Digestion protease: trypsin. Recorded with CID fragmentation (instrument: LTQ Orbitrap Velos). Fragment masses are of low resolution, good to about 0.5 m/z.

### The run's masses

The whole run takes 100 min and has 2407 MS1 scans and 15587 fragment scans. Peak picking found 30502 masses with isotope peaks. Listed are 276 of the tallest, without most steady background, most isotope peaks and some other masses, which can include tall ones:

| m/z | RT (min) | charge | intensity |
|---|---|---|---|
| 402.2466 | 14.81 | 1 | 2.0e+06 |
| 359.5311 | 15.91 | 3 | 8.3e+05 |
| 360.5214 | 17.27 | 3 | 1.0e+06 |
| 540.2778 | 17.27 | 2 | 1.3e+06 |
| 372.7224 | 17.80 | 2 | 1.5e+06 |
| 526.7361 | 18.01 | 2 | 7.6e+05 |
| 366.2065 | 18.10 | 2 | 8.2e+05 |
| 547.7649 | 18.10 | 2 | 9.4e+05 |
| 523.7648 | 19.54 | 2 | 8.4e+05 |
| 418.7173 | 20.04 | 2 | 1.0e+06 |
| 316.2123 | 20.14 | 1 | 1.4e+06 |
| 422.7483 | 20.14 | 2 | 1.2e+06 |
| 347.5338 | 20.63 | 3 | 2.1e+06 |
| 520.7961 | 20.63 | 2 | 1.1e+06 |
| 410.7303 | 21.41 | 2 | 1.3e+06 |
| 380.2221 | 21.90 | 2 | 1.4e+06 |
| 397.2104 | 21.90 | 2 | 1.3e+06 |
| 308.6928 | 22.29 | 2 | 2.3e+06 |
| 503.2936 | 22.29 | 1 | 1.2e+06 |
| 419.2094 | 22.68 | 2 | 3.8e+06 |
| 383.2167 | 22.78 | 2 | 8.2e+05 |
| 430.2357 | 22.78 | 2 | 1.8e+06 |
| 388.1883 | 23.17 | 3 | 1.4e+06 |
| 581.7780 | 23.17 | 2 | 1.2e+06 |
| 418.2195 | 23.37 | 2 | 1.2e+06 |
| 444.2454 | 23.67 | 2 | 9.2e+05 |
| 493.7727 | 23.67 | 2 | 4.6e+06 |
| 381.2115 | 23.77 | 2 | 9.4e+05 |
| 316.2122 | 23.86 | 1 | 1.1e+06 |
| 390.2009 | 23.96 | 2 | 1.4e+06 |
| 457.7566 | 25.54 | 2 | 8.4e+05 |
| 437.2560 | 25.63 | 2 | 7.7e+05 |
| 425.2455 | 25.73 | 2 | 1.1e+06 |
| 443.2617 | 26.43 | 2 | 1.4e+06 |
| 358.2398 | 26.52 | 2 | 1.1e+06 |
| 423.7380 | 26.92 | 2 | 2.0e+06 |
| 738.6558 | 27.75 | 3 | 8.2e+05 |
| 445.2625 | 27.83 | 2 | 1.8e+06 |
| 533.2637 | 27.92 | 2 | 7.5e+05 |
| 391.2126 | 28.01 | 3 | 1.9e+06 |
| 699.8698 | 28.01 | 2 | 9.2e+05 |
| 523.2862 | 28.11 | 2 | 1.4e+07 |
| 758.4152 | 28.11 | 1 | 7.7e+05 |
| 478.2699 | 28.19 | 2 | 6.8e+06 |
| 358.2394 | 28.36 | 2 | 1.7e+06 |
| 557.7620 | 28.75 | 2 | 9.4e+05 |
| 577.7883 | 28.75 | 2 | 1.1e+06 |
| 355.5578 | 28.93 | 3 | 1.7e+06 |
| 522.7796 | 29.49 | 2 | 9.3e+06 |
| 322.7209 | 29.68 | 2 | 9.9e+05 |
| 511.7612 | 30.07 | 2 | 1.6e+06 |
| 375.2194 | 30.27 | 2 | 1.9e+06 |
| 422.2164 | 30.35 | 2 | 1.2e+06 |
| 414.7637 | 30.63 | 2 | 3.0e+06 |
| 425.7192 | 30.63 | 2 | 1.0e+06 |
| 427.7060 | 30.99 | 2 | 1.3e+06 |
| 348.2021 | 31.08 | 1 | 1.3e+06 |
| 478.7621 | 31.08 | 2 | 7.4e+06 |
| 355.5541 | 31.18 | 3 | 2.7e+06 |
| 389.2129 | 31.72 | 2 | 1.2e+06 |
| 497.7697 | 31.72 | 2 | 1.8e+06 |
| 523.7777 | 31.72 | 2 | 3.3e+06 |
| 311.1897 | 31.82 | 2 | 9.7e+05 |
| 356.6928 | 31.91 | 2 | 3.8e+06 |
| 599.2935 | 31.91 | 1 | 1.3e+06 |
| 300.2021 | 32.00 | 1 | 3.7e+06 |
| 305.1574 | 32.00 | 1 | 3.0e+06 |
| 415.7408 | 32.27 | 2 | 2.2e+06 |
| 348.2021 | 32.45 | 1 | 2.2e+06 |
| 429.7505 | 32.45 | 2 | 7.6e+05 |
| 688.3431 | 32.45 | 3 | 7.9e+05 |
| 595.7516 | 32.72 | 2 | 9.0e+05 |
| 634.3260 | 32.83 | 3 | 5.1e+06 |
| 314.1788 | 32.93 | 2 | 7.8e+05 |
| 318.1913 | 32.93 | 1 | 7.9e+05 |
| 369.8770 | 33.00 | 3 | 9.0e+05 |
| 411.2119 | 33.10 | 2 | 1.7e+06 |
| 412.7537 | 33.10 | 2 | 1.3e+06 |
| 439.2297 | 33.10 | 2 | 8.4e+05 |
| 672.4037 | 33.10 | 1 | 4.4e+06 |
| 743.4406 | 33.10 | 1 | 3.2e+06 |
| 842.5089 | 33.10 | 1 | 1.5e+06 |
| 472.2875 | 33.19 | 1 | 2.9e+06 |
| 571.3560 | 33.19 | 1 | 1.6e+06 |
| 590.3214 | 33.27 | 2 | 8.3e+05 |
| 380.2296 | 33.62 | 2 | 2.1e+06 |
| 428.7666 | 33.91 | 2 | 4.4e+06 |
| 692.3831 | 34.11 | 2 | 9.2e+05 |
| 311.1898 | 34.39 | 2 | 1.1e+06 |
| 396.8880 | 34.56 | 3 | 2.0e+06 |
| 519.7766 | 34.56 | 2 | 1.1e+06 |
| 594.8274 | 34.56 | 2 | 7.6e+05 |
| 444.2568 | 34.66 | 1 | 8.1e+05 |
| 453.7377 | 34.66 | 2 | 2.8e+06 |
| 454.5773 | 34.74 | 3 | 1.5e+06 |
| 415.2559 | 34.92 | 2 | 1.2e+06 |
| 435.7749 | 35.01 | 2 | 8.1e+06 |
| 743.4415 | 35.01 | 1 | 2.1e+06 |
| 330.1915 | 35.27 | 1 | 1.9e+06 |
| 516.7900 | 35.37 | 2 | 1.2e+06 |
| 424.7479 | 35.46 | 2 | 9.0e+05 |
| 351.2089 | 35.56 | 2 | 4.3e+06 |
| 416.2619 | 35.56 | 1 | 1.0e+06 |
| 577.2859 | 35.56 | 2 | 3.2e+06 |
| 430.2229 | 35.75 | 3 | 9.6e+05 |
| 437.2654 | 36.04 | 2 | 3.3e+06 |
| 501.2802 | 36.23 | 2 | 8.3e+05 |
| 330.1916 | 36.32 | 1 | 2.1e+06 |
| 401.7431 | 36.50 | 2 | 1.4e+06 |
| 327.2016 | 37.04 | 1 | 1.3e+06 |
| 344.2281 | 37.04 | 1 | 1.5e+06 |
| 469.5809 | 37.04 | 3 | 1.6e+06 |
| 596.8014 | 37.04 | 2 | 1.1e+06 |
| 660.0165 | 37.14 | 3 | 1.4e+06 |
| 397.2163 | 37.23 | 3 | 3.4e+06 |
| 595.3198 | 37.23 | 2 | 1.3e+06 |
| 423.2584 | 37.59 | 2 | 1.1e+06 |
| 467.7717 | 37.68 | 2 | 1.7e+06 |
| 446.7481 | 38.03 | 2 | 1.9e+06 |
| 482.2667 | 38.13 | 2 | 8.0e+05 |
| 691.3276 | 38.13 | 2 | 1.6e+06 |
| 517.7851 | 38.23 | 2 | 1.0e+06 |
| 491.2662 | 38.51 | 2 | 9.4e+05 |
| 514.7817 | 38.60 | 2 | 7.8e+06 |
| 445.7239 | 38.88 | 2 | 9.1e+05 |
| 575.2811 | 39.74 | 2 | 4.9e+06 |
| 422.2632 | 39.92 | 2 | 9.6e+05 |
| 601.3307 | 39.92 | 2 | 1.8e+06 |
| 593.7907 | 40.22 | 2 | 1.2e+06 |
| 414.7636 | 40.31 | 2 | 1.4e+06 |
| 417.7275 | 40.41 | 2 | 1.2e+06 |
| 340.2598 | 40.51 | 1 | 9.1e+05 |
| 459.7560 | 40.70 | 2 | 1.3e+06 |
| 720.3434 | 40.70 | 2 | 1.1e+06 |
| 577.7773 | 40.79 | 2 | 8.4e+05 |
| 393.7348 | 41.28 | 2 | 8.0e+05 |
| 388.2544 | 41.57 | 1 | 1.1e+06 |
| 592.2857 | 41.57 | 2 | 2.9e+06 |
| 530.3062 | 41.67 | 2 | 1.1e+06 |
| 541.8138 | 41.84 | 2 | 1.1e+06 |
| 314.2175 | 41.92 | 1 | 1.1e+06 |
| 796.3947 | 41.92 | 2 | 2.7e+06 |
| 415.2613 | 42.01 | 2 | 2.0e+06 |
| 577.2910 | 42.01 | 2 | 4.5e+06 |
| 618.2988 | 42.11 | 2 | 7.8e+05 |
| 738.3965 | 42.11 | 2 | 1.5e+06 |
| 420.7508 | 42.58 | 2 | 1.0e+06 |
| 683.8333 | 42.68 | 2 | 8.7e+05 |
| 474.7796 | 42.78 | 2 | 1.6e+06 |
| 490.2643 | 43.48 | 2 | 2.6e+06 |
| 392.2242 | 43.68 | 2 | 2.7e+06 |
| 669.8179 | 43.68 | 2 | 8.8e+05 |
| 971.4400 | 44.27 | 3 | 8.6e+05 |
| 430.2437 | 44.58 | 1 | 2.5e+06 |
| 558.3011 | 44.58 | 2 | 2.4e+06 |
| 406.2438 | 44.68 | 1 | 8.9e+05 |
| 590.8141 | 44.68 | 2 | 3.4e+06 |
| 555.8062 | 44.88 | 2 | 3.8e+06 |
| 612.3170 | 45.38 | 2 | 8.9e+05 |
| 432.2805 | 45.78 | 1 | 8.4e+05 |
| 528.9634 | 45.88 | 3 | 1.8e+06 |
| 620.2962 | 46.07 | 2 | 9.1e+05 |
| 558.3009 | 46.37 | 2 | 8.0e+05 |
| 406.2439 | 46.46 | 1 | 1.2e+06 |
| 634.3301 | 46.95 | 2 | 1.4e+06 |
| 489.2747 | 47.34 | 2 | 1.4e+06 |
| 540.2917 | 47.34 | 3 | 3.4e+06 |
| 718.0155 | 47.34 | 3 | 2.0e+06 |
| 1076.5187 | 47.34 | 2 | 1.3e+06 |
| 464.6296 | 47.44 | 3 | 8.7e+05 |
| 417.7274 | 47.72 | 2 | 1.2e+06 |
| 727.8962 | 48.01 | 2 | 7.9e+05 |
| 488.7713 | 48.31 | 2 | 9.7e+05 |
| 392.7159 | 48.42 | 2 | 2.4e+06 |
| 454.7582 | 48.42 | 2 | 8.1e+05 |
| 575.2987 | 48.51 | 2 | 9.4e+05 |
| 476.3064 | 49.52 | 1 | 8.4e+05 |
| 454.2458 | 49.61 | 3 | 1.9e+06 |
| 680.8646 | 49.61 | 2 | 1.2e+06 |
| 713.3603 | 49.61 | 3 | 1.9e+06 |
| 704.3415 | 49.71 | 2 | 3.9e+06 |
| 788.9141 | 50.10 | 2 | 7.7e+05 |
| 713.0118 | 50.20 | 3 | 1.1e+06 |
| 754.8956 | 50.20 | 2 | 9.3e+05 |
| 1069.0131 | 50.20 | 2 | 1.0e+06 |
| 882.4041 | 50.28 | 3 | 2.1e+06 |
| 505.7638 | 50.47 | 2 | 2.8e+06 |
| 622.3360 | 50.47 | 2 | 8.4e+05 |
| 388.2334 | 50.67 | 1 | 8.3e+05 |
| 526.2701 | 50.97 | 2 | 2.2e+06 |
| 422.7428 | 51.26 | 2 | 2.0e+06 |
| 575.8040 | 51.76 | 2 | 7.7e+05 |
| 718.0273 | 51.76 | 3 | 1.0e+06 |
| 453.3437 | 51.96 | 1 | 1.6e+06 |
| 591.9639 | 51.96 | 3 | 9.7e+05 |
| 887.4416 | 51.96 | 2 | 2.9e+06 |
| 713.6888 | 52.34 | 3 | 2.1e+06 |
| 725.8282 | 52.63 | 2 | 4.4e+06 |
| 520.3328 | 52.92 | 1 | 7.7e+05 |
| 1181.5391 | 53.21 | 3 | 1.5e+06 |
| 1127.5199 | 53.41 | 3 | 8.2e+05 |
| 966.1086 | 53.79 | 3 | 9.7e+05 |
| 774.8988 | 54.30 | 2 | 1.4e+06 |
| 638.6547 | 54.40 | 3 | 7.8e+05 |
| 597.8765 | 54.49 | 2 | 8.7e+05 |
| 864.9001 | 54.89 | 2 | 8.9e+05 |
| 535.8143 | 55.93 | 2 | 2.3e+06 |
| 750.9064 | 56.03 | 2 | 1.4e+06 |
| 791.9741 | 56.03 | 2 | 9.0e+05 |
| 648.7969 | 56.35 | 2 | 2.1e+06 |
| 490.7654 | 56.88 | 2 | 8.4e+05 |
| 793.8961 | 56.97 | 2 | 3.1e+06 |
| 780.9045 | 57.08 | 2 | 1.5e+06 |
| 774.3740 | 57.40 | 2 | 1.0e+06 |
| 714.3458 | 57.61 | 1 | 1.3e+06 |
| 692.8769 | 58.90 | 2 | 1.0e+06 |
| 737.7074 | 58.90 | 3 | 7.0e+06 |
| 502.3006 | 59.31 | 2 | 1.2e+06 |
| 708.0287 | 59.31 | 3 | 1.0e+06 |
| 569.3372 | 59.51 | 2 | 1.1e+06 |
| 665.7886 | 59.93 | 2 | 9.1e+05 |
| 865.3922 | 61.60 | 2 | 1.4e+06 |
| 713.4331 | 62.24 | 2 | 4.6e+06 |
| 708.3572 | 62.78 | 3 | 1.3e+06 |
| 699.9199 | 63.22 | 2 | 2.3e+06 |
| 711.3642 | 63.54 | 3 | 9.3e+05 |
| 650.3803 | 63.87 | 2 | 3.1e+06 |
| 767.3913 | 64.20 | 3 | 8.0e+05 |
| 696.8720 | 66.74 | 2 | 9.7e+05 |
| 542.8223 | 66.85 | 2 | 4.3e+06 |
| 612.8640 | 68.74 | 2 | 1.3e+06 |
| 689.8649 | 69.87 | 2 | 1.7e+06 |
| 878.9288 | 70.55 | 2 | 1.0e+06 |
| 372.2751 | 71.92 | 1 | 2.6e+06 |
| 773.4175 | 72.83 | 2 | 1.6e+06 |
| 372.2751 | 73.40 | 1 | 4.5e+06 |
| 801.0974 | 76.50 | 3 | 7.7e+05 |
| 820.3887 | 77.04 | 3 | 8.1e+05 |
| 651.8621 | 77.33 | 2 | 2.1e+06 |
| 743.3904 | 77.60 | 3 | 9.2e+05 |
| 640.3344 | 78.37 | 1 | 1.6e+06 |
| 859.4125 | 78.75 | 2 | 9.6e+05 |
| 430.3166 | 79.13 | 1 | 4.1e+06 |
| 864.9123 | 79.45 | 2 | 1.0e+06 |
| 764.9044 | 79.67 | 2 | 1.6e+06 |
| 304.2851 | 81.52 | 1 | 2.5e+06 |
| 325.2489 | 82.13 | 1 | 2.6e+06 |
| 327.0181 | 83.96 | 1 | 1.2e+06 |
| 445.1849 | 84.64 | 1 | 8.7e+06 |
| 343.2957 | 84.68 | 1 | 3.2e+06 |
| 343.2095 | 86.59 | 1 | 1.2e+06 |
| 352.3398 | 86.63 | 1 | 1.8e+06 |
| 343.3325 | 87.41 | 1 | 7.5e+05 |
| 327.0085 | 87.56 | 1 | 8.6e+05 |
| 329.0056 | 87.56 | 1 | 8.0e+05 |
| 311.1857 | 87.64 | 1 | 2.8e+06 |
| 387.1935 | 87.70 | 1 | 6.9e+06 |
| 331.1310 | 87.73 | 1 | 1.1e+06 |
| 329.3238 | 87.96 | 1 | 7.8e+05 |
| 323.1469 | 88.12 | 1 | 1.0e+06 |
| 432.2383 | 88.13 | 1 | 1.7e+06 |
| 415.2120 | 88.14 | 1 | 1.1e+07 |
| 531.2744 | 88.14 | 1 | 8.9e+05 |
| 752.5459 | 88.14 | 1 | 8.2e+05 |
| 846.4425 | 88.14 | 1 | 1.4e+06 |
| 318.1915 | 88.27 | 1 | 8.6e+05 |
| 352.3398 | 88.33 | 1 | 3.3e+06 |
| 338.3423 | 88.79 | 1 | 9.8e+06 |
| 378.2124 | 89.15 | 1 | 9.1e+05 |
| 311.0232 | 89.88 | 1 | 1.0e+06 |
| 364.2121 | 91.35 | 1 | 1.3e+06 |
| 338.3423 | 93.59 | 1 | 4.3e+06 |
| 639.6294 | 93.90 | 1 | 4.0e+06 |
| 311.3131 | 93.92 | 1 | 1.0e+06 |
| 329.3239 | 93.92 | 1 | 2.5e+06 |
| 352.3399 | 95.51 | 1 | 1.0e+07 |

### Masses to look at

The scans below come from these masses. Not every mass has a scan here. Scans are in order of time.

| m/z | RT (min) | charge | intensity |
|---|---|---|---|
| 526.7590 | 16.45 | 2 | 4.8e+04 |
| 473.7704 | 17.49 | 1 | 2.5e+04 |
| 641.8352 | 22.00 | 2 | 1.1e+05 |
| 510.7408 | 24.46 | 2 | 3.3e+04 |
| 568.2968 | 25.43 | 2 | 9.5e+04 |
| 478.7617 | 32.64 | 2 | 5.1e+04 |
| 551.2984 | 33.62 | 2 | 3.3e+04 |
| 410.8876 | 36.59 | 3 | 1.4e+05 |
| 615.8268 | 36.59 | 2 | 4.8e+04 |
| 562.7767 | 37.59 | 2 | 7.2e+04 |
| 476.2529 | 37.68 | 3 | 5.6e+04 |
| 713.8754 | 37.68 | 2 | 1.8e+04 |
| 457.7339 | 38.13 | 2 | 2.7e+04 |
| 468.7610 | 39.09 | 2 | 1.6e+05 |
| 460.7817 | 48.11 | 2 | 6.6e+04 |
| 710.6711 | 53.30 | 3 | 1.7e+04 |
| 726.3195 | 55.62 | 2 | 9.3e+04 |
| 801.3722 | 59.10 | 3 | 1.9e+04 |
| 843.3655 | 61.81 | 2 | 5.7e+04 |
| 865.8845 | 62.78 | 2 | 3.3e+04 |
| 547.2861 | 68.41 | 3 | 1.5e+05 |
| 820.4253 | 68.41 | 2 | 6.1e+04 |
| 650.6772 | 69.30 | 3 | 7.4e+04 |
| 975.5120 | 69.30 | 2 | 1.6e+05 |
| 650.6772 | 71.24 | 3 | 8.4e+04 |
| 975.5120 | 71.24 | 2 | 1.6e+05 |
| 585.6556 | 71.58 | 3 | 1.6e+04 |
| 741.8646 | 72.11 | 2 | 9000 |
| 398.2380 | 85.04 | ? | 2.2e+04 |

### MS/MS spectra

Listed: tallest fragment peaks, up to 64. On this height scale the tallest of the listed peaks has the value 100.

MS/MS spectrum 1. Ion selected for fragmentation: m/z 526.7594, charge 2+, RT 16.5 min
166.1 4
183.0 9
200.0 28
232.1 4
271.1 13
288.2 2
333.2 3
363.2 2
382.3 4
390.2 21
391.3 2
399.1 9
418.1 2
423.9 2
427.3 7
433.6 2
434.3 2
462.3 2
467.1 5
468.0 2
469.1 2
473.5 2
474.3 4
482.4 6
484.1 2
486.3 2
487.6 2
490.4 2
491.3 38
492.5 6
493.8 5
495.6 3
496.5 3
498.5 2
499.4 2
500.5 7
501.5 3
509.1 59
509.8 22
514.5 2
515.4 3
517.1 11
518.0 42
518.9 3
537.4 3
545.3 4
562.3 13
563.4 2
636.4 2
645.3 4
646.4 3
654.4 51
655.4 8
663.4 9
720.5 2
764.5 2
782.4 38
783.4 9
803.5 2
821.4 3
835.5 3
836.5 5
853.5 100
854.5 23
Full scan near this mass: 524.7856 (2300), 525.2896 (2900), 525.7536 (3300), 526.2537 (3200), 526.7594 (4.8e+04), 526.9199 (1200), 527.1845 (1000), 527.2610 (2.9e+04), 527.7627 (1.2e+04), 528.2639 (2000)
Call: AQAQYTGTGR - confident, 99%
Labelled peaks: 853.5 = y8+, 654.4 = y6+, 518.0 = parent-H2O++, 491.3 = y5+, 782.4 = y7+, 200.0 = b2+, 854.5 = y8+ 13C, 390.2 = y4+, 562.3 = b5+, 271.1 = b3+, 663.4 = b6+, 183.0 = b2-NH3+, 399.1 = b4+, 783.4 = y7+ 13C, 655.4 = y6+ 13C, 427.3 = y8++, 492.5 = y5+ 13C, 836.5 = y8-NH3+, 382.3 = b4-NH3+, 645.3 = b6-H2O+, 545.3 = b5-NH3+, 232.1 = y2+, 474.3 = y5-NH3+, 835.5 = y8-H2O+, 333.2 = y3+, 821.4 = b8+, 391.3 = y4+ 13C, 636.4 = y6-H2O+, 720.5 = b7+, 764.5 = y7-H2O+, 563.4 = b5+ 13C

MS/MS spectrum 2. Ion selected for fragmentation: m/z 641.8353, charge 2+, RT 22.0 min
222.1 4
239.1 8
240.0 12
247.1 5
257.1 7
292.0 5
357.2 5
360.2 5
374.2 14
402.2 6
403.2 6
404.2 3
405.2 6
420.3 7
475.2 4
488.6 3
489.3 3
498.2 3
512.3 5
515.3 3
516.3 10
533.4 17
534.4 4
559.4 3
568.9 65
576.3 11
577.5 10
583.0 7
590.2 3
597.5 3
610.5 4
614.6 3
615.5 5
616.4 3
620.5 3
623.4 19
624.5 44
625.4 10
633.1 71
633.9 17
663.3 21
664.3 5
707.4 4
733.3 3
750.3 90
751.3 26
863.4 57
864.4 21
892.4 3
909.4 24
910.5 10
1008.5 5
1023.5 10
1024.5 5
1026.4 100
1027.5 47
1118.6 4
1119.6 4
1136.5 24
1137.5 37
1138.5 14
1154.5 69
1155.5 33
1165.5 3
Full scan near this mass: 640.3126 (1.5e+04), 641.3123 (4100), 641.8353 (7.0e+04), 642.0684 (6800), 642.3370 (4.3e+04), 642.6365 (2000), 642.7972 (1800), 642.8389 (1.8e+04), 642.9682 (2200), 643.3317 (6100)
Call: KQYISSSDNLK - confident, 99%
Labelled peaks: 1026.4 = y9+, 750.3 = y7+, 633.1 = parent-H2O++, 1154.5 = y10+, 568.9 = b10++ or y10-H2O++, 863.4 = y8+, 1027.5 = y9+ 13C, 1137.5 = y10-NH3+, 1155.5 = y10+ 13C, 751.3 = y7+ 13C, 1136.5 = b10+, 909.4 = b8+, 663.3 = y6+, 864.4 = y8+ 13C, 533.4 = b4+, 374.2 = y3+, 1138.5 = y10-NH3+ 13C, 240.0 = b2-NH3+, 576.3 = y5+, 516.3 = b4-NH3+, 910.5 = b8+ 13C, 1023.5 = b9+, 239.1 = b2-H2O+, 257.1 = b2+, 420.3 = b3+, 402.2 = b3-H2O+, 1024.5 = b9+ 13C, 664.3 = y6+ 13C, 1008.5 = y9-H2O+, 357.2 = y3-NH3+, 534.4 = b4+ 13C, 707.4 = b6+, 1118.6 = b10-H2O+, 892.4 = b8-NH3+, 733.3 = y7-NH3+, 515.3 = b4-H2O+, 489.3 = y4+

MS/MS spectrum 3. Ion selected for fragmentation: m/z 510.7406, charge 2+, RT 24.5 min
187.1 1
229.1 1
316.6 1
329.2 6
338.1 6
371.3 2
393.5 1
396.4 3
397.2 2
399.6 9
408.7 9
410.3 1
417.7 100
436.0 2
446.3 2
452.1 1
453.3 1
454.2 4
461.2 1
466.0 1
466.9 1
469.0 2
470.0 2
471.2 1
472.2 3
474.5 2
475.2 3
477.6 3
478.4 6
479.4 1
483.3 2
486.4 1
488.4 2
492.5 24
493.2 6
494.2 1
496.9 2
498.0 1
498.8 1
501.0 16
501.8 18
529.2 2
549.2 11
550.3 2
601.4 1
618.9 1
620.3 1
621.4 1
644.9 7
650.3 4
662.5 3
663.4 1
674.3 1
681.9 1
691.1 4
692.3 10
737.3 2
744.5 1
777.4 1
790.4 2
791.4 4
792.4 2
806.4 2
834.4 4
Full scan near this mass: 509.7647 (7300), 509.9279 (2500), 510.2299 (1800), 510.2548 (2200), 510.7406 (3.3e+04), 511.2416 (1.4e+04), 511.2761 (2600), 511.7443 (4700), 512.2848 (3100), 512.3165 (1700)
Call: ADPSTGYPGR - confident, 99%
Labelled peaks: 417.7 = y8++, 501.8 = parent-H2O++, 549.2 = y5+, 692.3 = b7+, 408.7 = y8-H2O++, 329.2 = y3+, 834.4 = y8+, 454.2 = b5-H2O+, 650.3 = y6+, 472.2 = b5+, 550.3 = y5+ 13C

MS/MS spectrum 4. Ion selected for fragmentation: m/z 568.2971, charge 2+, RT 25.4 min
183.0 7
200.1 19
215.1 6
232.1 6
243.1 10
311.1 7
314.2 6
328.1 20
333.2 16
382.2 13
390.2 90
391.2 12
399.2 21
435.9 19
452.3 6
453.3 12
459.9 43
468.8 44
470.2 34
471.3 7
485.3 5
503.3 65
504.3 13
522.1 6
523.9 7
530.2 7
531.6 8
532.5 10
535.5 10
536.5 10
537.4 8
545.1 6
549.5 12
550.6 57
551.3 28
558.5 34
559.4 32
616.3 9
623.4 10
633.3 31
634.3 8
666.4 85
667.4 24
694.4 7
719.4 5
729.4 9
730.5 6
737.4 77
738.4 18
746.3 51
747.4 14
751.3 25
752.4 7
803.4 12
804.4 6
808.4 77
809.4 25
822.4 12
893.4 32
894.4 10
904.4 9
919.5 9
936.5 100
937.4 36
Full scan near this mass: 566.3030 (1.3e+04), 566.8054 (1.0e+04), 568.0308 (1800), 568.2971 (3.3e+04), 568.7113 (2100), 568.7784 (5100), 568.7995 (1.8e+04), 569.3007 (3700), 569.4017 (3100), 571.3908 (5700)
Call: AQQAAYIGTGR - confident, 99%
Labelled peaks: 936.5 = y9+, 390.2 = y4+, 666.4 = y6+, 737.4 = y7+, 808.4 = y8+, 503.3 = y5+, 746.3 = b7+, 468.8 = y9++, 937.4 = y9+ 13C, 470.2 = b5+, 633.3 = b6+, 809.4 = y8+ 13C, 667.4 = y6+ 13C, 399.2 = b4+, 328.1 = b3+, 200.1 = b2+, 738.4 = y7+ 13C, 333.2 = y3+, 747.4 = b7+ 13C, 382.2 = b4-NH3+, 504.3 = y5+ 13C, 803.4 = b8+, 453.3 = b5-NH3+, 391.2 = y4+ 13C, 729.4 = b7-NH3+, 616.3 = b6-NH3+, 919.5 = y9-NH3+, 904.4 = b9+, 634.3 = b6+ 13C, 183.0 = b2-NH3+, 311.1 = b3-NH3+, 523.9 = y10-H2O++, 471.3 = b5+ 13C, 232.1 = y2+, 804.4 = b8+ 13C, 215.1 = y2-NH3+, 452.3 = b5-H2O+, 485.3 = y5-H2O+, 719.4 = y7-H2O+

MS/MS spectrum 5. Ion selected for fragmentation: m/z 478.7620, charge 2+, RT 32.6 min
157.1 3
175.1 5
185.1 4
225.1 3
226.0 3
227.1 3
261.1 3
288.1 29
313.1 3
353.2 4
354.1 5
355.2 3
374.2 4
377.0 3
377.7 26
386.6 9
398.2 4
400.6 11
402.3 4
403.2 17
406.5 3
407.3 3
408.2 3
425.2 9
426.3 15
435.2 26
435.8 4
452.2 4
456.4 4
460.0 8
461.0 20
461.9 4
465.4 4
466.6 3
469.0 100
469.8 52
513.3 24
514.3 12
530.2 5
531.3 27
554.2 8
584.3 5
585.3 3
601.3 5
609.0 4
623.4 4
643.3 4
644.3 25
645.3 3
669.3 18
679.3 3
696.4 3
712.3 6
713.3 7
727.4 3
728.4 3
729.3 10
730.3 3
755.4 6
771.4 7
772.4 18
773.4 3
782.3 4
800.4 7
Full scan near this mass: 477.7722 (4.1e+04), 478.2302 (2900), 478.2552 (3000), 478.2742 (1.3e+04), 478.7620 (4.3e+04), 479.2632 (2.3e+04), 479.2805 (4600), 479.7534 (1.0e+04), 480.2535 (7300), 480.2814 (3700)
Call: SPQLQN[Deamidated]LR - tentative, 60% or SPQLENLR - tentative, 40%
Labelled peaks for the leading candidate: 288.1 = y2+, 531.3 = y4+, 435.2 = y7++, 644.3 = y5+, 669.3 = b6+, 772.4 = y6+, 403.2 = y3+, 426.3 = b4+, 386.6 = y6++, 554.2 = b5+, 755.4 = y6-NH3+, 175.1 = y1+, 185.1 = b2+, 782.3 = b7+, 398.2 = a4+, 408.2 = b4-H2O+, 313.1 = b3+, 773.4 = y6+ 13C, 645.3 = y5+ 13C

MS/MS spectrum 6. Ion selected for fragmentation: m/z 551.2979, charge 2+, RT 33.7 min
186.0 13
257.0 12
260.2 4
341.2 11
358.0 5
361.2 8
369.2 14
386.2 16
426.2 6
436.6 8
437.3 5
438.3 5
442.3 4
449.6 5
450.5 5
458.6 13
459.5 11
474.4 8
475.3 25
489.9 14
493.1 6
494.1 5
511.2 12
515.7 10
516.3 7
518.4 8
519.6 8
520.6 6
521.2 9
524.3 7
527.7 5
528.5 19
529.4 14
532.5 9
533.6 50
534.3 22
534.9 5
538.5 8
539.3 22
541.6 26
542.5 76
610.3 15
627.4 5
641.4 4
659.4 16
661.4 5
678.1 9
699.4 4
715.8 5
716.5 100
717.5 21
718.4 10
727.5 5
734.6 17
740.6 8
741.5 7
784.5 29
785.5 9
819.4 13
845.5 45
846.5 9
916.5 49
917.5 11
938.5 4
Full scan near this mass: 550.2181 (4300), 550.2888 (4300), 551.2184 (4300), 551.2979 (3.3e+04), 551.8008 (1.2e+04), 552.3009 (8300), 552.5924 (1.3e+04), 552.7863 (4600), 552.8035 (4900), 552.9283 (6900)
Call: ANAEGLANTLK - confident, 99%
Labelled peaks: 716.5 = y7+, 542.5 = parent-H2O++, 916.5 = y9+, 845.5 = y8+, 475.3 = y4+, 539.3 = b6-NH3+, 717.5 = y7+ 13C, 659.4 = y6+, 386.2 = b4+, 610.3 = b7-NH3+, 369.2 = b4-NH3+, 186.0 = b2+, 257.0 = b3+, 917.5 = y9+ 13C, 846.5 = y8+ 13C, 361.2 = y3+, 426.2 = b5-NH3+, 627.4 = b7+, 641.4 = y6-H2O+, 699.4 = y7-NH3+, 260.2 = y2+, 938.5 = b10-NH3+

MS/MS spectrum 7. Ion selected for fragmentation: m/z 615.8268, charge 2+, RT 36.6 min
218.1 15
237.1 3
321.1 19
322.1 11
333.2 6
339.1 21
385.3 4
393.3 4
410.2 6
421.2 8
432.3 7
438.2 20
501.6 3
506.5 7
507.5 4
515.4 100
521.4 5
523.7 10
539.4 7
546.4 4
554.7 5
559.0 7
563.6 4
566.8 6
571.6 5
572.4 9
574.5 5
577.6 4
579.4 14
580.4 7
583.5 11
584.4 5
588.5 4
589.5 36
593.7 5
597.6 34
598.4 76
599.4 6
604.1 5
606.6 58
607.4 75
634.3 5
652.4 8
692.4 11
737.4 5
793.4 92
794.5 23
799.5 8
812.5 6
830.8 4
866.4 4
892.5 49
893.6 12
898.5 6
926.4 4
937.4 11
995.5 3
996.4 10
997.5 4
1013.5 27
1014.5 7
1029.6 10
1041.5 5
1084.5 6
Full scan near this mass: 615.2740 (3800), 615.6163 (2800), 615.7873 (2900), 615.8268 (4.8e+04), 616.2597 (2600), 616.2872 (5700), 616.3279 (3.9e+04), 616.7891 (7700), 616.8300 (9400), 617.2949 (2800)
Call: SNHVTLFVDAK - confident, 99%
Labelled peaks: 515.4 = y9++, 793.4 = y7+, 606.6 = parent-H2O++, 892.5 = y8+, 1013.5 = b9+, 794.5 = y7+ 13C, 339.1 = b3+, 438.2 = b4+, 321.1 = b3-H2O+, 218.1 = y2+, 579.4 = y5+, 893.6 = y8+ 13C, 692.4 = y6+, 996.4 = b9-NH3+, 1029.6 = y9+, 572.4 = y10++, 799.5 = b7+, 421.2 = b4-NH3+, 652.4 = b6+, 580.4 = y5+ 13C, 432.3 = y4+, 539.4 = b5+, 1014.5 = b9+ 13C, 333.2 = y3+, 898.5 = b8+, 1084.5 = b10+, 410.2 = a4+, 634.3 = b6-H2O+, 997.5 = b9-NH3+ 13C, 995.5 = b9-H2O+

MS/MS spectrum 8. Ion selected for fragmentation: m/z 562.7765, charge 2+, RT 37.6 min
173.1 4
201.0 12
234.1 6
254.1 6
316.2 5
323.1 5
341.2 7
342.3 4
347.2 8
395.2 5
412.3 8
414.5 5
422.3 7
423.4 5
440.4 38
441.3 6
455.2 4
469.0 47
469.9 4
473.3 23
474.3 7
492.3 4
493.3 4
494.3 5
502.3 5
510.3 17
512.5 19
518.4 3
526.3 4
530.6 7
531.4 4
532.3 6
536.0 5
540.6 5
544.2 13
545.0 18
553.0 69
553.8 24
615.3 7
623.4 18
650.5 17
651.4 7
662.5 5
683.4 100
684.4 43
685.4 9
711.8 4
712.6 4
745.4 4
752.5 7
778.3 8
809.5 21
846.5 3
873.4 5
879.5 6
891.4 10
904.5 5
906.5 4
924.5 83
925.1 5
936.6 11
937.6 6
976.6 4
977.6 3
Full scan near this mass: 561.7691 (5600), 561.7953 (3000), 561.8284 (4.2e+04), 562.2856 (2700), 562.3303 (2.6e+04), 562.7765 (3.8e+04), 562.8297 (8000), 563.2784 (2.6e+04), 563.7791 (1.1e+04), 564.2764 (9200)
Call: AEDGELYISK - confident, 99%
Labelled peaks: 924.5 = y8+, 809.5 = y7+, 623.4 = y5+, 510.3 = y4+, 201.0 = b2+, 891.4 = b8+, 778.3 = b7+, 347.2 = y3+, 752.5 = y6+, 615.3 = b6+, 234.1 = y2+, 502.3 = b5+, 873.4 = b8-H2O+, 316.2 = b3+, 173.1 = a2+, 493.3 = y4-NH3+, 492.3 = y4-H2O+, 906.5 = y8-H2O+

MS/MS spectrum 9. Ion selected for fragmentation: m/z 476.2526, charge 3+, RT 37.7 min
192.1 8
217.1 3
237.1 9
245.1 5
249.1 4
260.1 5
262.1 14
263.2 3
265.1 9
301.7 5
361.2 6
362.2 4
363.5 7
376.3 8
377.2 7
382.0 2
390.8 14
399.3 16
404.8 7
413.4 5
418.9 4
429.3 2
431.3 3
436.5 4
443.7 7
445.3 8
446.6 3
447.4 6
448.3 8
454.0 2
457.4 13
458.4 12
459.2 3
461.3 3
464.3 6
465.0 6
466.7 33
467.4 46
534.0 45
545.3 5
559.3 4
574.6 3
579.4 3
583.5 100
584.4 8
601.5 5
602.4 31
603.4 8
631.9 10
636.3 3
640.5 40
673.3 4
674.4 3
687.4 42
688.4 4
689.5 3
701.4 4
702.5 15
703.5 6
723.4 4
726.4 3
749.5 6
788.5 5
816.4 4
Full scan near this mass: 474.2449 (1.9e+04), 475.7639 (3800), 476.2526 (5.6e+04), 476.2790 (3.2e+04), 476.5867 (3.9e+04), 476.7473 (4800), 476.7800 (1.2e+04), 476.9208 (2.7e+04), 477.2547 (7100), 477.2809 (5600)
Call: FNVIHDVGANNVK - confident, 99%
Labelled peaks: 583.5 = y11++, 534.0 = y10++, 640.5 = y12++, 602.4 = y6+, 262.1 = b2+, 457.4 = b4-NH3+ or y4-NH3+, 631.9 = b12-H2O++ or y12-NH3++, 603.4 = y6+ 13C, 361.2 = b3+, 545.3 = y5+, 701.4 = y7+, 816.4 = y8+, 726.4 = b6+

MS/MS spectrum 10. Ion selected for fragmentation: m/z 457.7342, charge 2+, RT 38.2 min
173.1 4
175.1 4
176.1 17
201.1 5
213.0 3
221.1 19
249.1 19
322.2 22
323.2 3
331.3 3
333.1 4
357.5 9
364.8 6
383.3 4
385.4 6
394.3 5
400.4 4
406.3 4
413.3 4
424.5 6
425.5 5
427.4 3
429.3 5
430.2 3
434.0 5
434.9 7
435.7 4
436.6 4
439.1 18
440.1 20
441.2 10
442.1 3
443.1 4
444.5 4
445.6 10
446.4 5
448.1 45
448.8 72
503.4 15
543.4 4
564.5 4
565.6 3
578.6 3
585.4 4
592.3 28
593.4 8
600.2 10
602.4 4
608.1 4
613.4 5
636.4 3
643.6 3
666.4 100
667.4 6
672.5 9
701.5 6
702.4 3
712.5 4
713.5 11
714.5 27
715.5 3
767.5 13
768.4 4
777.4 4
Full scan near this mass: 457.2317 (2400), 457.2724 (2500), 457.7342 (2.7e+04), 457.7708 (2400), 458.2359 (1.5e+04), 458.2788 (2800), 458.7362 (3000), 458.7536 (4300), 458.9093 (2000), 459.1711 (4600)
Call: not identified

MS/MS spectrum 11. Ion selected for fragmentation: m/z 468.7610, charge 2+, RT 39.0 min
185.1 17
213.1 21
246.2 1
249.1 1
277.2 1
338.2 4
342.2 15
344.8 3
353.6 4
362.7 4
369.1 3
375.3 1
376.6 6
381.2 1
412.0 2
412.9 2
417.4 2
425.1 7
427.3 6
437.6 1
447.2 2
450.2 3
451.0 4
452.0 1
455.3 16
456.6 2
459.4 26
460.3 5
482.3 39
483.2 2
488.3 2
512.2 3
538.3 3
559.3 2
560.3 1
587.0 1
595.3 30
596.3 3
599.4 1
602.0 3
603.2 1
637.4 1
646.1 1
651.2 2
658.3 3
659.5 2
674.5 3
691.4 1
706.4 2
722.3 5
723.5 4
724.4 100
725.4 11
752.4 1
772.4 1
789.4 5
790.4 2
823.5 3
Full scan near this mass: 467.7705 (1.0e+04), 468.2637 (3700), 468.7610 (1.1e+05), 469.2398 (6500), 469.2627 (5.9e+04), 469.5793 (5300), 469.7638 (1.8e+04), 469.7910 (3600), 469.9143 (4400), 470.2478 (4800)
Call: LVEIGSYR - confident, 99%
Labelled peaks: 724.4 = y6+, 482.3 = y4+, 595.3 = y5+, 459.4 = parent-H2O++, 213.1 = b2+, 185.1 = a2+, 455.3 = b4+, 342.2 = b3+, 725.4 = y6+ 13C, 425.1 = y3+, 427.3 = a4+, 362.7 = y6++, 338.2 = y2+, 596.3 = y5+ 13C, 512.2 = b5+, 823.5 = y7+, 483.2 = y4+ 13C, 706.4 = y6-H2O+

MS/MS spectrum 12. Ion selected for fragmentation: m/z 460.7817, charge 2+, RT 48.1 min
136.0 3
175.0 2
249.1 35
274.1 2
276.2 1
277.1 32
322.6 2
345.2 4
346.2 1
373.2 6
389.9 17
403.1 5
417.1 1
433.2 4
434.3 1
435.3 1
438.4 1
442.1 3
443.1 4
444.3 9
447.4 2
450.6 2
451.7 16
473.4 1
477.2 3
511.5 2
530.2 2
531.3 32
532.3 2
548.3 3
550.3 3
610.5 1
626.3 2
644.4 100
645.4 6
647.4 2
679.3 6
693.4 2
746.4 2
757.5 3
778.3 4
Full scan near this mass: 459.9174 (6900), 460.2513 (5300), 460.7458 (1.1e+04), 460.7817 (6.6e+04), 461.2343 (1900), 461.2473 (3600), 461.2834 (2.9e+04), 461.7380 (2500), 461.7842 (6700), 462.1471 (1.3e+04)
Call: YLLSAVVR - tentative, 50% or YLISAVVR - tentative, 50%
Labelled peaks for the leading candidate: 644.4 = y6+, 249.1 = a2+, 531.3 = y5+, 277.1 = b2+, 451.7 = parent-H2O++, 444.3 = y4+, 373.2 = y3+, 645.4 = y6+ 13C, 757.5 = y7+, 548.3 = b5+, 477.2 = b4+, 274.1 = y2+, 530.2 = b5-H2O+, 322.6 = y6++, 532.3 = y5+ 13C, 647.4 = b6+, 746.4 = b7+, 175.0 = y1+

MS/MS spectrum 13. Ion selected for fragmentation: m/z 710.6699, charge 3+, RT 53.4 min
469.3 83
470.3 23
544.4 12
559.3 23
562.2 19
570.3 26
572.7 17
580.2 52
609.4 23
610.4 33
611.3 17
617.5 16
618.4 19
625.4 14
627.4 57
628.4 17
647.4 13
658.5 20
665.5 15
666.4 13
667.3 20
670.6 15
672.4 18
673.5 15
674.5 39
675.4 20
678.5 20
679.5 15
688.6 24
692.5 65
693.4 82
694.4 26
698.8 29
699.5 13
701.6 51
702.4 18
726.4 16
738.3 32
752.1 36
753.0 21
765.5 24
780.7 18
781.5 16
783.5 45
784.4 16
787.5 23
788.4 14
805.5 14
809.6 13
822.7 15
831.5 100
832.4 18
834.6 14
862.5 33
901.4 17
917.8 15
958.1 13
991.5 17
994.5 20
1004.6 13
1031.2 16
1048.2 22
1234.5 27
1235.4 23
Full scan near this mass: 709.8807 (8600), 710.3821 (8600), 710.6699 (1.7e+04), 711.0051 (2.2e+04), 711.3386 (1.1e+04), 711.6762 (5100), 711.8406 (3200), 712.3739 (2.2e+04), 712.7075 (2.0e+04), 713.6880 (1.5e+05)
Call: NYM[Oxidation]NAQYFGEIGVGTPPQK - confident, 99%
Labelled peaks: 831.5 = b15++, 469.3 = y4+, 627.4 = y6+, 783.5 = y8+, 674.5 = b11++, 752.1 = b13++ or y14-H2O++, 738.3 = b6+, 1234.5 = b10+, 570.3 = y5+, 765.5 = y8-H2O+, 470.3 = y4+ 13C, 1235.4 = b10+ 13C, 628.4 = y6+ 13C, 901.4 = b7+, 726.4 = y7+, 784.4 = y8+ 13C, 544.4 = b9-H2O++

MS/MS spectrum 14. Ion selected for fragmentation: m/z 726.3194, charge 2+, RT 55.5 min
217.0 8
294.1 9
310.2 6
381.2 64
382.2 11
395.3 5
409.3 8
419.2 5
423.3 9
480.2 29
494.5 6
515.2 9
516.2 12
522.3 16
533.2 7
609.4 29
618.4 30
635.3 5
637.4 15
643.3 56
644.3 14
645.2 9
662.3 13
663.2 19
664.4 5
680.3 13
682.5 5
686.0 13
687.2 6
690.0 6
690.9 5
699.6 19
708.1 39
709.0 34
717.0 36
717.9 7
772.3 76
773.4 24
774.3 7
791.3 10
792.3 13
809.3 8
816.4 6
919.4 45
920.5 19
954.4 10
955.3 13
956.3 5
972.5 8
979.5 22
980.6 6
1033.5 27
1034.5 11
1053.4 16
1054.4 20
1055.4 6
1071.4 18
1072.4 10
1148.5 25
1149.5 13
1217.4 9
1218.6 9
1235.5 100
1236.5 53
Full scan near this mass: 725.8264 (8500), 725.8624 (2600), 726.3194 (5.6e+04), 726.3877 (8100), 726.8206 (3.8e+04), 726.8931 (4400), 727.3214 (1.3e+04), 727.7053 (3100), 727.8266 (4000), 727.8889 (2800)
Call: SQ[Deamidated]SDNFEYVSFK - fairly confident, 95%
Labelled peaks: 1235.5 = y10+, 772.3 = y6+, 381.2 = y3+, 643.3 = y5+, 1236.5 = y10+ 13C, 919.4 = y7+, 717.0 = parent-H2O++, 618.4 = y10++, 609.4 = y10-H2O++, 480.2 = y4+, 1033.5 = y8+, 1148.5 = y9+, 773.4 = y6+ 13C, 1054.4 = b9-NH3+, 920.5 = y7+ 13C, 663.2 = b6-NH3+, 1071.4 = b9+, 1053.4 = b9-H2O+, 644.3 = y5+ 13C, 662.3 = b6-H2O+, 1149.5 = y9+ 13C, 680.3 = b6+, 792.3 = b7-NH3+, 955.3 = b8-NH3+, 516.2 = b5-NH3+, 382.2 = y3+ 13C, 1034.5 = y8+ 13C, 791.3 = b7-H2O+, 954.4 = b8-H2O+, 1072.4 = b9+ 13C, 294.1 = y2+, 515.2 = b5-H2O+, 217.0 = b2+, 972.5 = b8+, 809.3 = b7+, 533.2 = b5+, 1055.4 = b9-NH3+ 13C, 664.4 = b6-NH3+ 13C, 419.2 = b4+, 956.3 = b8-NH3+ 13C

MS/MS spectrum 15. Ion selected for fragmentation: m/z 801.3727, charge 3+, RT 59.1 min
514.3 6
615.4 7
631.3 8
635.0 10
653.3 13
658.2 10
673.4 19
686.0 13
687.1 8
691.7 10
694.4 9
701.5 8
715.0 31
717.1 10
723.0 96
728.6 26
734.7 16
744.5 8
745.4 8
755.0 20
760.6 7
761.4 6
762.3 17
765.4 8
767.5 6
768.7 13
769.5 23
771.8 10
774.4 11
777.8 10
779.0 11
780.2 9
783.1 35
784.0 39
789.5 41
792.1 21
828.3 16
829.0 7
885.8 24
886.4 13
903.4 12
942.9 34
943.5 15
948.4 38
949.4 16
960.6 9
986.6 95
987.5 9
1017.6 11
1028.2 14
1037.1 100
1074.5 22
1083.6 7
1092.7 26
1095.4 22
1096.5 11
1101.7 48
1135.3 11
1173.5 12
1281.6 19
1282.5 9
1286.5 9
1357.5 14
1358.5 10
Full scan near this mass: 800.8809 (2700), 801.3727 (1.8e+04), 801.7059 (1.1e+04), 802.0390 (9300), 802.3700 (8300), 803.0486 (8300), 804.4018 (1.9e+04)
Call: AEETSNDM[Oxidation]YGSIDLVTDKLER - fairly confident, 90%
Labelled peaks: 1037.1 = y18++, 986.6 = y17++, 1101.7 = y19++, 942.9 = y16++, 755.0 = y13++, 673.4 = y12++, 828.3 = y14++, 886.4 = y15++, 658.2 = y17+++ or b12++, 777.8 = y20+++, 744.5 = y6-NH3+, 615.4 = b6-NH3+

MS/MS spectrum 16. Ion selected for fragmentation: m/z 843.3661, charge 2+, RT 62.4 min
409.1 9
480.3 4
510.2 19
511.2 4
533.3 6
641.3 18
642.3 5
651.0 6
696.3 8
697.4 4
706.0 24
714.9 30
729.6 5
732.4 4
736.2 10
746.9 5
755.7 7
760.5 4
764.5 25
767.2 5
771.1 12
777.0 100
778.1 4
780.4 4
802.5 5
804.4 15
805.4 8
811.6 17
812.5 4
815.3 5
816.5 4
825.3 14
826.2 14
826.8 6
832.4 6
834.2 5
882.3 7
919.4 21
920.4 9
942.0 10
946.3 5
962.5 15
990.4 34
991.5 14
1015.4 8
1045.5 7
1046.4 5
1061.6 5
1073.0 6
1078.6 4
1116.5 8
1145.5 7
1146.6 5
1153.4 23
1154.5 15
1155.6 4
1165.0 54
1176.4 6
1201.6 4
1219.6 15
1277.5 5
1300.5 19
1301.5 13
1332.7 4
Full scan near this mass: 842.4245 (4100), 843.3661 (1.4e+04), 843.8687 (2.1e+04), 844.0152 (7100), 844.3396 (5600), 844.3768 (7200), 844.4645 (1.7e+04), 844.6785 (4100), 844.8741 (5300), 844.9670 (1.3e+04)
Call: SAVQM[Oxidation]YADYMTSFR - confident, 99%
Labelled peaks: 990.4 = y8+, 714.9 = y11++, 764.5 = y12++, 706.0 = y11-H2O++, 1153.4 = y9+, 919.4 = y7+, 510.2 = y4+, 1300.5 = y10+, 641.3 = y5+, 804.4 = y6+, 1154.5 = y9+ 13C, 991.5 = y8+ 13C, 1301.5 = y10+ 13C, 920.4 = y7+ 13C, 409.1 = y3+, 805.4 = y6+ 13C, 696.3 = b6+, 882.3 = b8+, 1045.5 = b9+, 1176.4 = b10+, 533.3 = b5+, 642.3 = y5+ 13C, 1277.5 = b11+, 767.2 = b7+, 1046.4 = b9+ 13C, 511.2 = y4+ 13C, 697.4 = b6+ 13C

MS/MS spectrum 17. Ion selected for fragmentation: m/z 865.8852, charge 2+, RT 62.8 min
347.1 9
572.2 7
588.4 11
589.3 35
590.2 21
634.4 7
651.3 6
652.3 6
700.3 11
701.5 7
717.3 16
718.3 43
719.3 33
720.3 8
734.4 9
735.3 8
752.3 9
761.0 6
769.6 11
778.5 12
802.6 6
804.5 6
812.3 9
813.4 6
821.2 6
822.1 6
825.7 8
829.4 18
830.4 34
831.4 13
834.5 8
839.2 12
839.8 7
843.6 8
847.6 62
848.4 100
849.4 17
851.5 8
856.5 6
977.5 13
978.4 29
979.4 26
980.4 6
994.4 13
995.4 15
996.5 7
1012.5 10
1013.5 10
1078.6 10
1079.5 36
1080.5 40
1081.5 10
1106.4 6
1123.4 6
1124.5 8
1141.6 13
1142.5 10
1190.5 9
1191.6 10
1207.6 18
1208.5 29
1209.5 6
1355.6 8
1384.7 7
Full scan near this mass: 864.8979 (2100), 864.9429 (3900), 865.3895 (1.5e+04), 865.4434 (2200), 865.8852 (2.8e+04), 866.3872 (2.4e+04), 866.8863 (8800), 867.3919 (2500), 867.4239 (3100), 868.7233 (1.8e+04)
Call: SSNSFQTLFENQ[Deamidated]N[Deamidated]GR - tentative, 55% or SSNSFQTLFEN[Deamidated]QN[Deamidated]GR - doubtful, 35%
Labelled peaks for the leading candidate: 1080.5 = y9+, 719.3 = y6+, 1208.5 = y10+, 979.4 = y8+, 590.2 = y5+, 995.4 = b9-NH3+, 1141.6 = b10+, 994.4 = b9-H2O+, 1191.6 = y10-NH3+, 1081.5 = y9+ 13C, 1142.5 = b10+ 13C, 1012.5 = b9+, 347.1 = y3+, 734.4 = b7-H2O+, 752.3 = b7+, 1190.5 = y10-H2O+, 720.3 = y6+ 13C, 1124.5 = b10-NH3+, 1355.6 = y11+, 1384.7 = b12+, 996.5 = b9-NH3+ 13C, 572.2 = y5-H2O+, 634.4 = b6-NH3+, 651.3 = b6+, 1123.4 = b10-H2O+, 980.4 = y8+ 13C, 1209.5 = y10+ 13C

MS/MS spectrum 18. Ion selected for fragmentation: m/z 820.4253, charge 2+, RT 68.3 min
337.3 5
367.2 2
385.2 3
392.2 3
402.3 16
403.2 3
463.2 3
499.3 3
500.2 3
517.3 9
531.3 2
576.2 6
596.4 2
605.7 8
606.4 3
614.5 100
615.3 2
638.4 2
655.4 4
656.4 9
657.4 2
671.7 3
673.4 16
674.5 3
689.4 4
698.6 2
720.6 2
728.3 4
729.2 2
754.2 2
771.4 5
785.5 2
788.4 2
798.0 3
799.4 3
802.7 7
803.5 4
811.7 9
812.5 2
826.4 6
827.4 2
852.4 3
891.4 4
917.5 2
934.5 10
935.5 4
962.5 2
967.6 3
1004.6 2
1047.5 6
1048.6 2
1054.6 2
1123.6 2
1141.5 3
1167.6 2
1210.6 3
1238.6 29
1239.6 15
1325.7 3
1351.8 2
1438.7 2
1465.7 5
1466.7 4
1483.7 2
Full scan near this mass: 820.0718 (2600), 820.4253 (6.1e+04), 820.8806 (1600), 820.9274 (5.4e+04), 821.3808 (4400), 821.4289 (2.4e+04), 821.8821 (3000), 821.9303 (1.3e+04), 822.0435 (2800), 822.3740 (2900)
Call: ALLDYLYDRDINR - confident, 99%
Labelled peaks: 614.5 = y9++, 1238.6 = b10+, 673.4 = y5+, 402.3 = y3+, 1239.6 = b10+ 13C, 934.5 = y7-NH3+, 811.7 = parent-H2O++, 656.4 = y5-NH3+, 517.3 = y4+, 576.2 = b5+, 1047.5 = y8-NH3+, 1465.7 = b12+, 771.4 = y6-NH3+, 935.5 = y7-NH3+ 13C, 655.4 = y5-H2O+, 689.4 = b6+, 1466.7 = b12+ 13C, 674.5 = y5+ 13C, 967.6 = b8+, 500.2 = y4-NH3+, 1325.7 = y10-NH3+, 499.3 = y4-H2O+, 403.2 = y3+ 13C, 852.4 = b7+, 1048.6 = y8-NH3+ 13C, 1123.6 = b9+, 657.4 = y5-NH3+ 13C, 1438.7 = y11-NH3+

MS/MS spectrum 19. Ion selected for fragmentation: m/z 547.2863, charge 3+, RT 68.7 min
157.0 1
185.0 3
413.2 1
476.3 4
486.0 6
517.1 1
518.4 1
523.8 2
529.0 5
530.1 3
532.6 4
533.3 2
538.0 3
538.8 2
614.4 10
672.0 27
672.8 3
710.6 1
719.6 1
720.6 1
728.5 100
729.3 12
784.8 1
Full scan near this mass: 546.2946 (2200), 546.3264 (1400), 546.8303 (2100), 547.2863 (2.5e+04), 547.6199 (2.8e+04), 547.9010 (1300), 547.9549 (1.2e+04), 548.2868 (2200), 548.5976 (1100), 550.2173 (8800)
Call: ALLDYLYDRDINR - confident, 99%
Labelled peaks: 728.5 = y11++, 672.0 = y10++, 614.4 = y9++, 486.0 = y11+++, 476.3 = y7++, 532.6 = y8++, 185.0 = b2+, 413.2 = b4+

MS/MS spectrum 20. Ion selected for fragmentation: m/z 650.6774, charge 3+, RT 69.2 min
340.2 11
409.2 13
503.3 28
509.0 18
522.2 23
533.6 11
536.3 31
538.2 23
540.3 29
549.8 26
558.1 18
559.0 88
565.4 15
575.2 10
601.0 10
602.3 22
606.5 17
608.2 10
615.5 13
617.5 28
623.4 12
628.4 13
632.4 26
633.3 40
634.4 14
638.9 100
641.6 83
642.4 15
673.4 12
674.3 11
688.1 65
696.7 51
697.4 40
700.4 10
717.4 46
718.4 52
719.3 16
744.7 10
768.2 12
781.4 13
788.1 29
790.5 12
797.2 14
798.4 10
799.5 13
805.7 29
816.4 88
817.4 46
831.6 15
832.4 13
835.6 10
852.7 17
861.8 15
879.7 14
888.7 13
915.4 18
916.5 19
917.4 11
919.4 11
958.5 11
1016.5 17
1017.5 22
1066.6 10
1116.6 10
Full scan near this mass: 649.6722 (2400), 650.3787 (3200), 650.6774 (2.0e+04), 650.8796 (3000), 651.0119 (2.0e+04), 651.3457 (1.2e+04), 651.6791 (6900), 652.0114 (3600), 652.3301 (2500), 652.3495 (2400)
Call: EVESLYNVTVVDVNTIR - confident, 99%
Labelled peaks: 816.4 = y7+, 696.7 = y12++, 717.4 = y6+, 817.4 = y7+ 13C, 617.5 = b11++, 503.3 = y4+, 602.3 = y5+, 509.0 = y9++, 915.4 = y8+, 558.1 = b5+ or y10++, 1016.5 = y9+, 861.8 = y15++, 797.2 = y14++, 888.7 = b16++, 781.4 = b14++, 615.5 = y11++, 340.2 = b3-H2O+, 798.4 = y7-H2O+

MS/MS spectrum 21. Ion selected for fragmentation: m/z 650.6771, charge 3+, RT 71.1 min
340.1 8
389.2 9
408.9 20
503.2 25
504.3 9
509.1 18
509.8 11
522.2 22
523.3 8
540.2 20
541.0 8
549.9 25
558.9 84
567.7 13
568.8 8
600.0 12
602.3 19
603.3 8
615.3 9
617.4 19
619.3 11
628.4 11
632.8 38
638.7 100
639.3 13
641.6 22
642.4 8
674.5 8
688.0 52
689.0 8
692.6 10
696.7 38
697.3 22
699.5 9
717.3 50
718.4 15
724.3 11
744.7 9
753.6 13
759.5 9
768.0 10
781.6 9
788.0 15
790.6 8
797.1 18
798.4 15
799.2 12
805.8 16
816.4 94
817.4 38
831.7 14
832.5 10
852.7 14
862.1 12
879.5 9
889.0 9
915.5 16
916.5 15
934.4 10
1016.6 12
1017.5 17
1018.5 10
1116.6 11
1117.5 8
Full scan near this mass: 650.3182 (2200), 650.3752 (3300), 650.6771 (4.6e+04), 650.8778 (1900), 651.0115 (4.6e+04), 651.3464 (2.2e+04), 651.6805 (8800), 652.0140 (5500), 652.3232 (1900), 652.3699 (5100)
The same precursor as scan 20, but 2 min later. The peaks in common include that scan's y5+, y6+, y7+, y8+, y9+, y11++, y12++ and y14++.
Call: EVESLYNVTVVDVNTIR - confident, 99%
Labelled peaks: 816.4 = y7+, 688.0 = y12-H2O++, 717.3 = y6+, 817.4 = y7+ 13C, 696.7 = y12++, 503.2 = y4+, 540.2 = b5-H2O+, 617.4 = b11++, 602.3 = y5+, 797.1 = y14++, 1017.5 = b9-H2O+, 915.5 = y8+, 718.4 = y6+ 13C, 753.6 = y13++, 567.7 = b10++, 1016.6 = y9+, 724.3 = b13++, 934.4 = b8+, 1018.5 = b9-H2O+ 13C, 615.3 = y11++, 389.2 = y3+, 781.6 = b14++, 504.3 = y4+ 13C, 603.3 = y5+ 13C, 541.0 = b5-H2O+ 13C, 340.1 = b3-H2O+

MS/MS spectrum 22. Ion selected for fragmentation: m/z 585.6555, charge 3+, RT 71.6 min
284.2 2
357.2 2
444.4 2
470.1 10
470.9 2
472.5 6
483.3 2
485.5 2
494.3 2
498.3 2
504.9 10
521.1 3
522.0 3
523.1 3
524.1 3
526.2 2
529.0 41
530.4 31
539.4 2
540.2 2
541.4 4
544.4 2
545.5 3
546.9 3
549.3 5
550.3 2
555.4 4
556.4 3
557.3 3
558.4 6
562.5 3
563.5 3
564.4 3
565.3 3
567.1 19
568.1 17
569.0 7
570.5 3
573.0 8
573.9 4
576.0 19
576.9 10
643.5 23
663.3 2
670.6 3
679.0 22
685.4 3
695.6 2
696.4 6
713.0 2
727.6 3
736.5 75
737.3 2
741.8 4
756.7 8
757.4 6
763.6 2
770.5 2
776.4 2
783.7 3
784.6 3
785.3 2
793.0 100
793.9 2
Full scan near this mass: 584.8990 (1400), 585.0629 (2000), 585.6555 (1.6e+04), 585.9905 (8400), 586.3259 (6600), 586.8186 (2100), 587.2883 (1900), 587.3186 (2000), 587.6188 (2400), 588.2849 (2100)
Call: GIIDAILN[Deamidated]GDIDKAPTK - fairly confident, 95%
Labelled peaks: 793.0 = y15++, 736.5 = y14++, 529.0 = y15+++, 530.4 = y10++, 643.5 = y12++, 679.0 = y13++, 567.1 = y16+++, 470.1 = b5+, 696.4 = b7+, 470.9 = b5+ 13C, 544.4 = y5+, 284.2 = b3+

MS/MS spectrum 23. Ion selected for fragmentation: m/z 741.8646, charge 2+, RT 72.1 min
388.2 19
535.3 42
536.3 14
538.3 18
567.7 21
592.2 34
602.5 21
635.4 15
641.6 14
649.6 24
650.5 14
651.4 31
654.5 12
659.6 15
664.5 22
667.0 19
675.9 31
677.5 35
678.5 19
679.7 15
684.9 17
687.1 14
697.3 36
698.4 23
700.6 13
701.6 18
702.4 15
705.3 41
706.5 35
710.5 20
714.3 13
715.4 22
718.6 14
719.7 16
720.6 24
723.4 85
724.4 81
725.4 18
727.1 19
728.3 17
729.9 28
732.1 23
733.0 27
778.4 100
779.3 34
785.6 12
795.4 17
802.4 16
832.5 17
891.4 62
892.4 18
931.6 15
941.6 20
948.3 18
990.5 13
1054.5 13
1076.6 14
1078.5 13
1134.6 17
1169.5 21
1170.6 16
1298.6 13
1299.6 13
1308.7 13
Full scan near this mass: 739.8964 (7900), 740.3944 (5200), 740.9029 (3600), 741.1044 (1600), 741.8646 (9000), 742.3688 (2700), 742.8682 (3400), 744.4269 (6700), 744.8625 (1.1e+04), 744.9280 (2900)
Call: AIEDYINEFNVR - confident, 99%
Labelled peaks: 778.4 = y6+, 891.4 = y7+, 535.3 = y4+, 705.3 = b6+, 592.2 = b5+, 779.3 = y6+ 13C, 733.0 = parent-H2O++, 1169.5 = y9+, 388.2 = y3+, 892.4 = y7+ 13C, 948.3 = b8+, 1170.6 = y9+ 13C, 802.4 = b7-NH3+, 536.3 = y4+ 13C, 1054.5 = y8+, 1078.5 = b9-NH3+, 1308.7 = b11+, 1298.6 = y10+, 1299.6 = y10+ 13C

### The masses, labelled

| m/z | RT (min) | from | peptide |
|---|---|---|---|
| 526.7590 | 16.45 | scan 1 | AQAQYTGTGR |
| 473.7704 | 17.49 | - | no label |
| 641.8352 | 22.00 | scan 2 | KQYISSSDNLK |
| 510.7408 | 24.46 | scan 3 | ADPSTGYPGR |
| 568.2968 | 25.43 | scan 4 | AQQAAYIGTGR |
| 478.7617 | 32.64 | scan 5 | SPQLQN[Deamidated]LR (uncertain) |
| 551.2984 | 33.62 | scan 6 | ANAEGLANTLK |
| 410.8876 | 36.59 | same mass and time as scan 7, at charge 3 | SNHVTLFVDAK |
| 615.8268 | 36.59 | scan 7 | SNHVTLFVDAK |
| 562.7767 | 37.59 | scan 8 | AEDGELYISK |
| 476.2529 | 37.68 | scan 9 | FNVIHDVGANNVK |
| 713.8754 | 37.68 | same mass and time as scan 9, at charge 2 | FNVIHDVGANNVK |
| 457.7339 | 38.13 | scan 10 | no label |
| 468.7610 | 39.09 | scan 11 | LVEIGSYR |
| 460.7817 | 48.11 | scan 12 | YLLSAVVR (I or L uncertain) |
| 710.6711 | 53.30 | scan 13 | NYM[Oxidation]NAQYFGEIGVGTPPQK |
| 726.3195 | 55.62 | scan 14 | SQ[Deamidated]SDNFEYVSFK |
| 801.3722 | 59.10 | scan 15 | AEETSNDM[Oxidation]YGSIDLVTDKLER |
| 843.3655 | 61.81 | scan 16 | SAVQM[Oxidation]YADYMTSFR |
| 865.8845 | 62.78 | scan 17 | SSNSFQTLFENQ[Deamidated]N[Deamidated]GR (site uncertain) |
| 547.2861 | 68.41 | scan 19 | ALLDYLYDRDINR |
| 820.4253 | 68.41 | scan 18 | ALLDYLYDRDINR |
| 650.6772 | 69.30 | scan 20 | EVESLYNVTVVDVNTIR |
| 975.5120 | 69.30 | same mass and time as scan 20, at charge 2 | EVESLYNVTVVDVNTIR |
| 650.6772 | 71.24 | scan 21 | EVESLYNVTVVDVNTIR |
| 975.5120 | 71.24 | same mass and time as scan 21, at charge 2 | EVESLYNVTVVDVNTIR |
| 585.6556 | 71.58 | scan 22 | GIIDAILN[Deamidated]GDIDKAPTK |
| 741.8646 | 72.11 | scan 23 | AIEDYINEFNVR |
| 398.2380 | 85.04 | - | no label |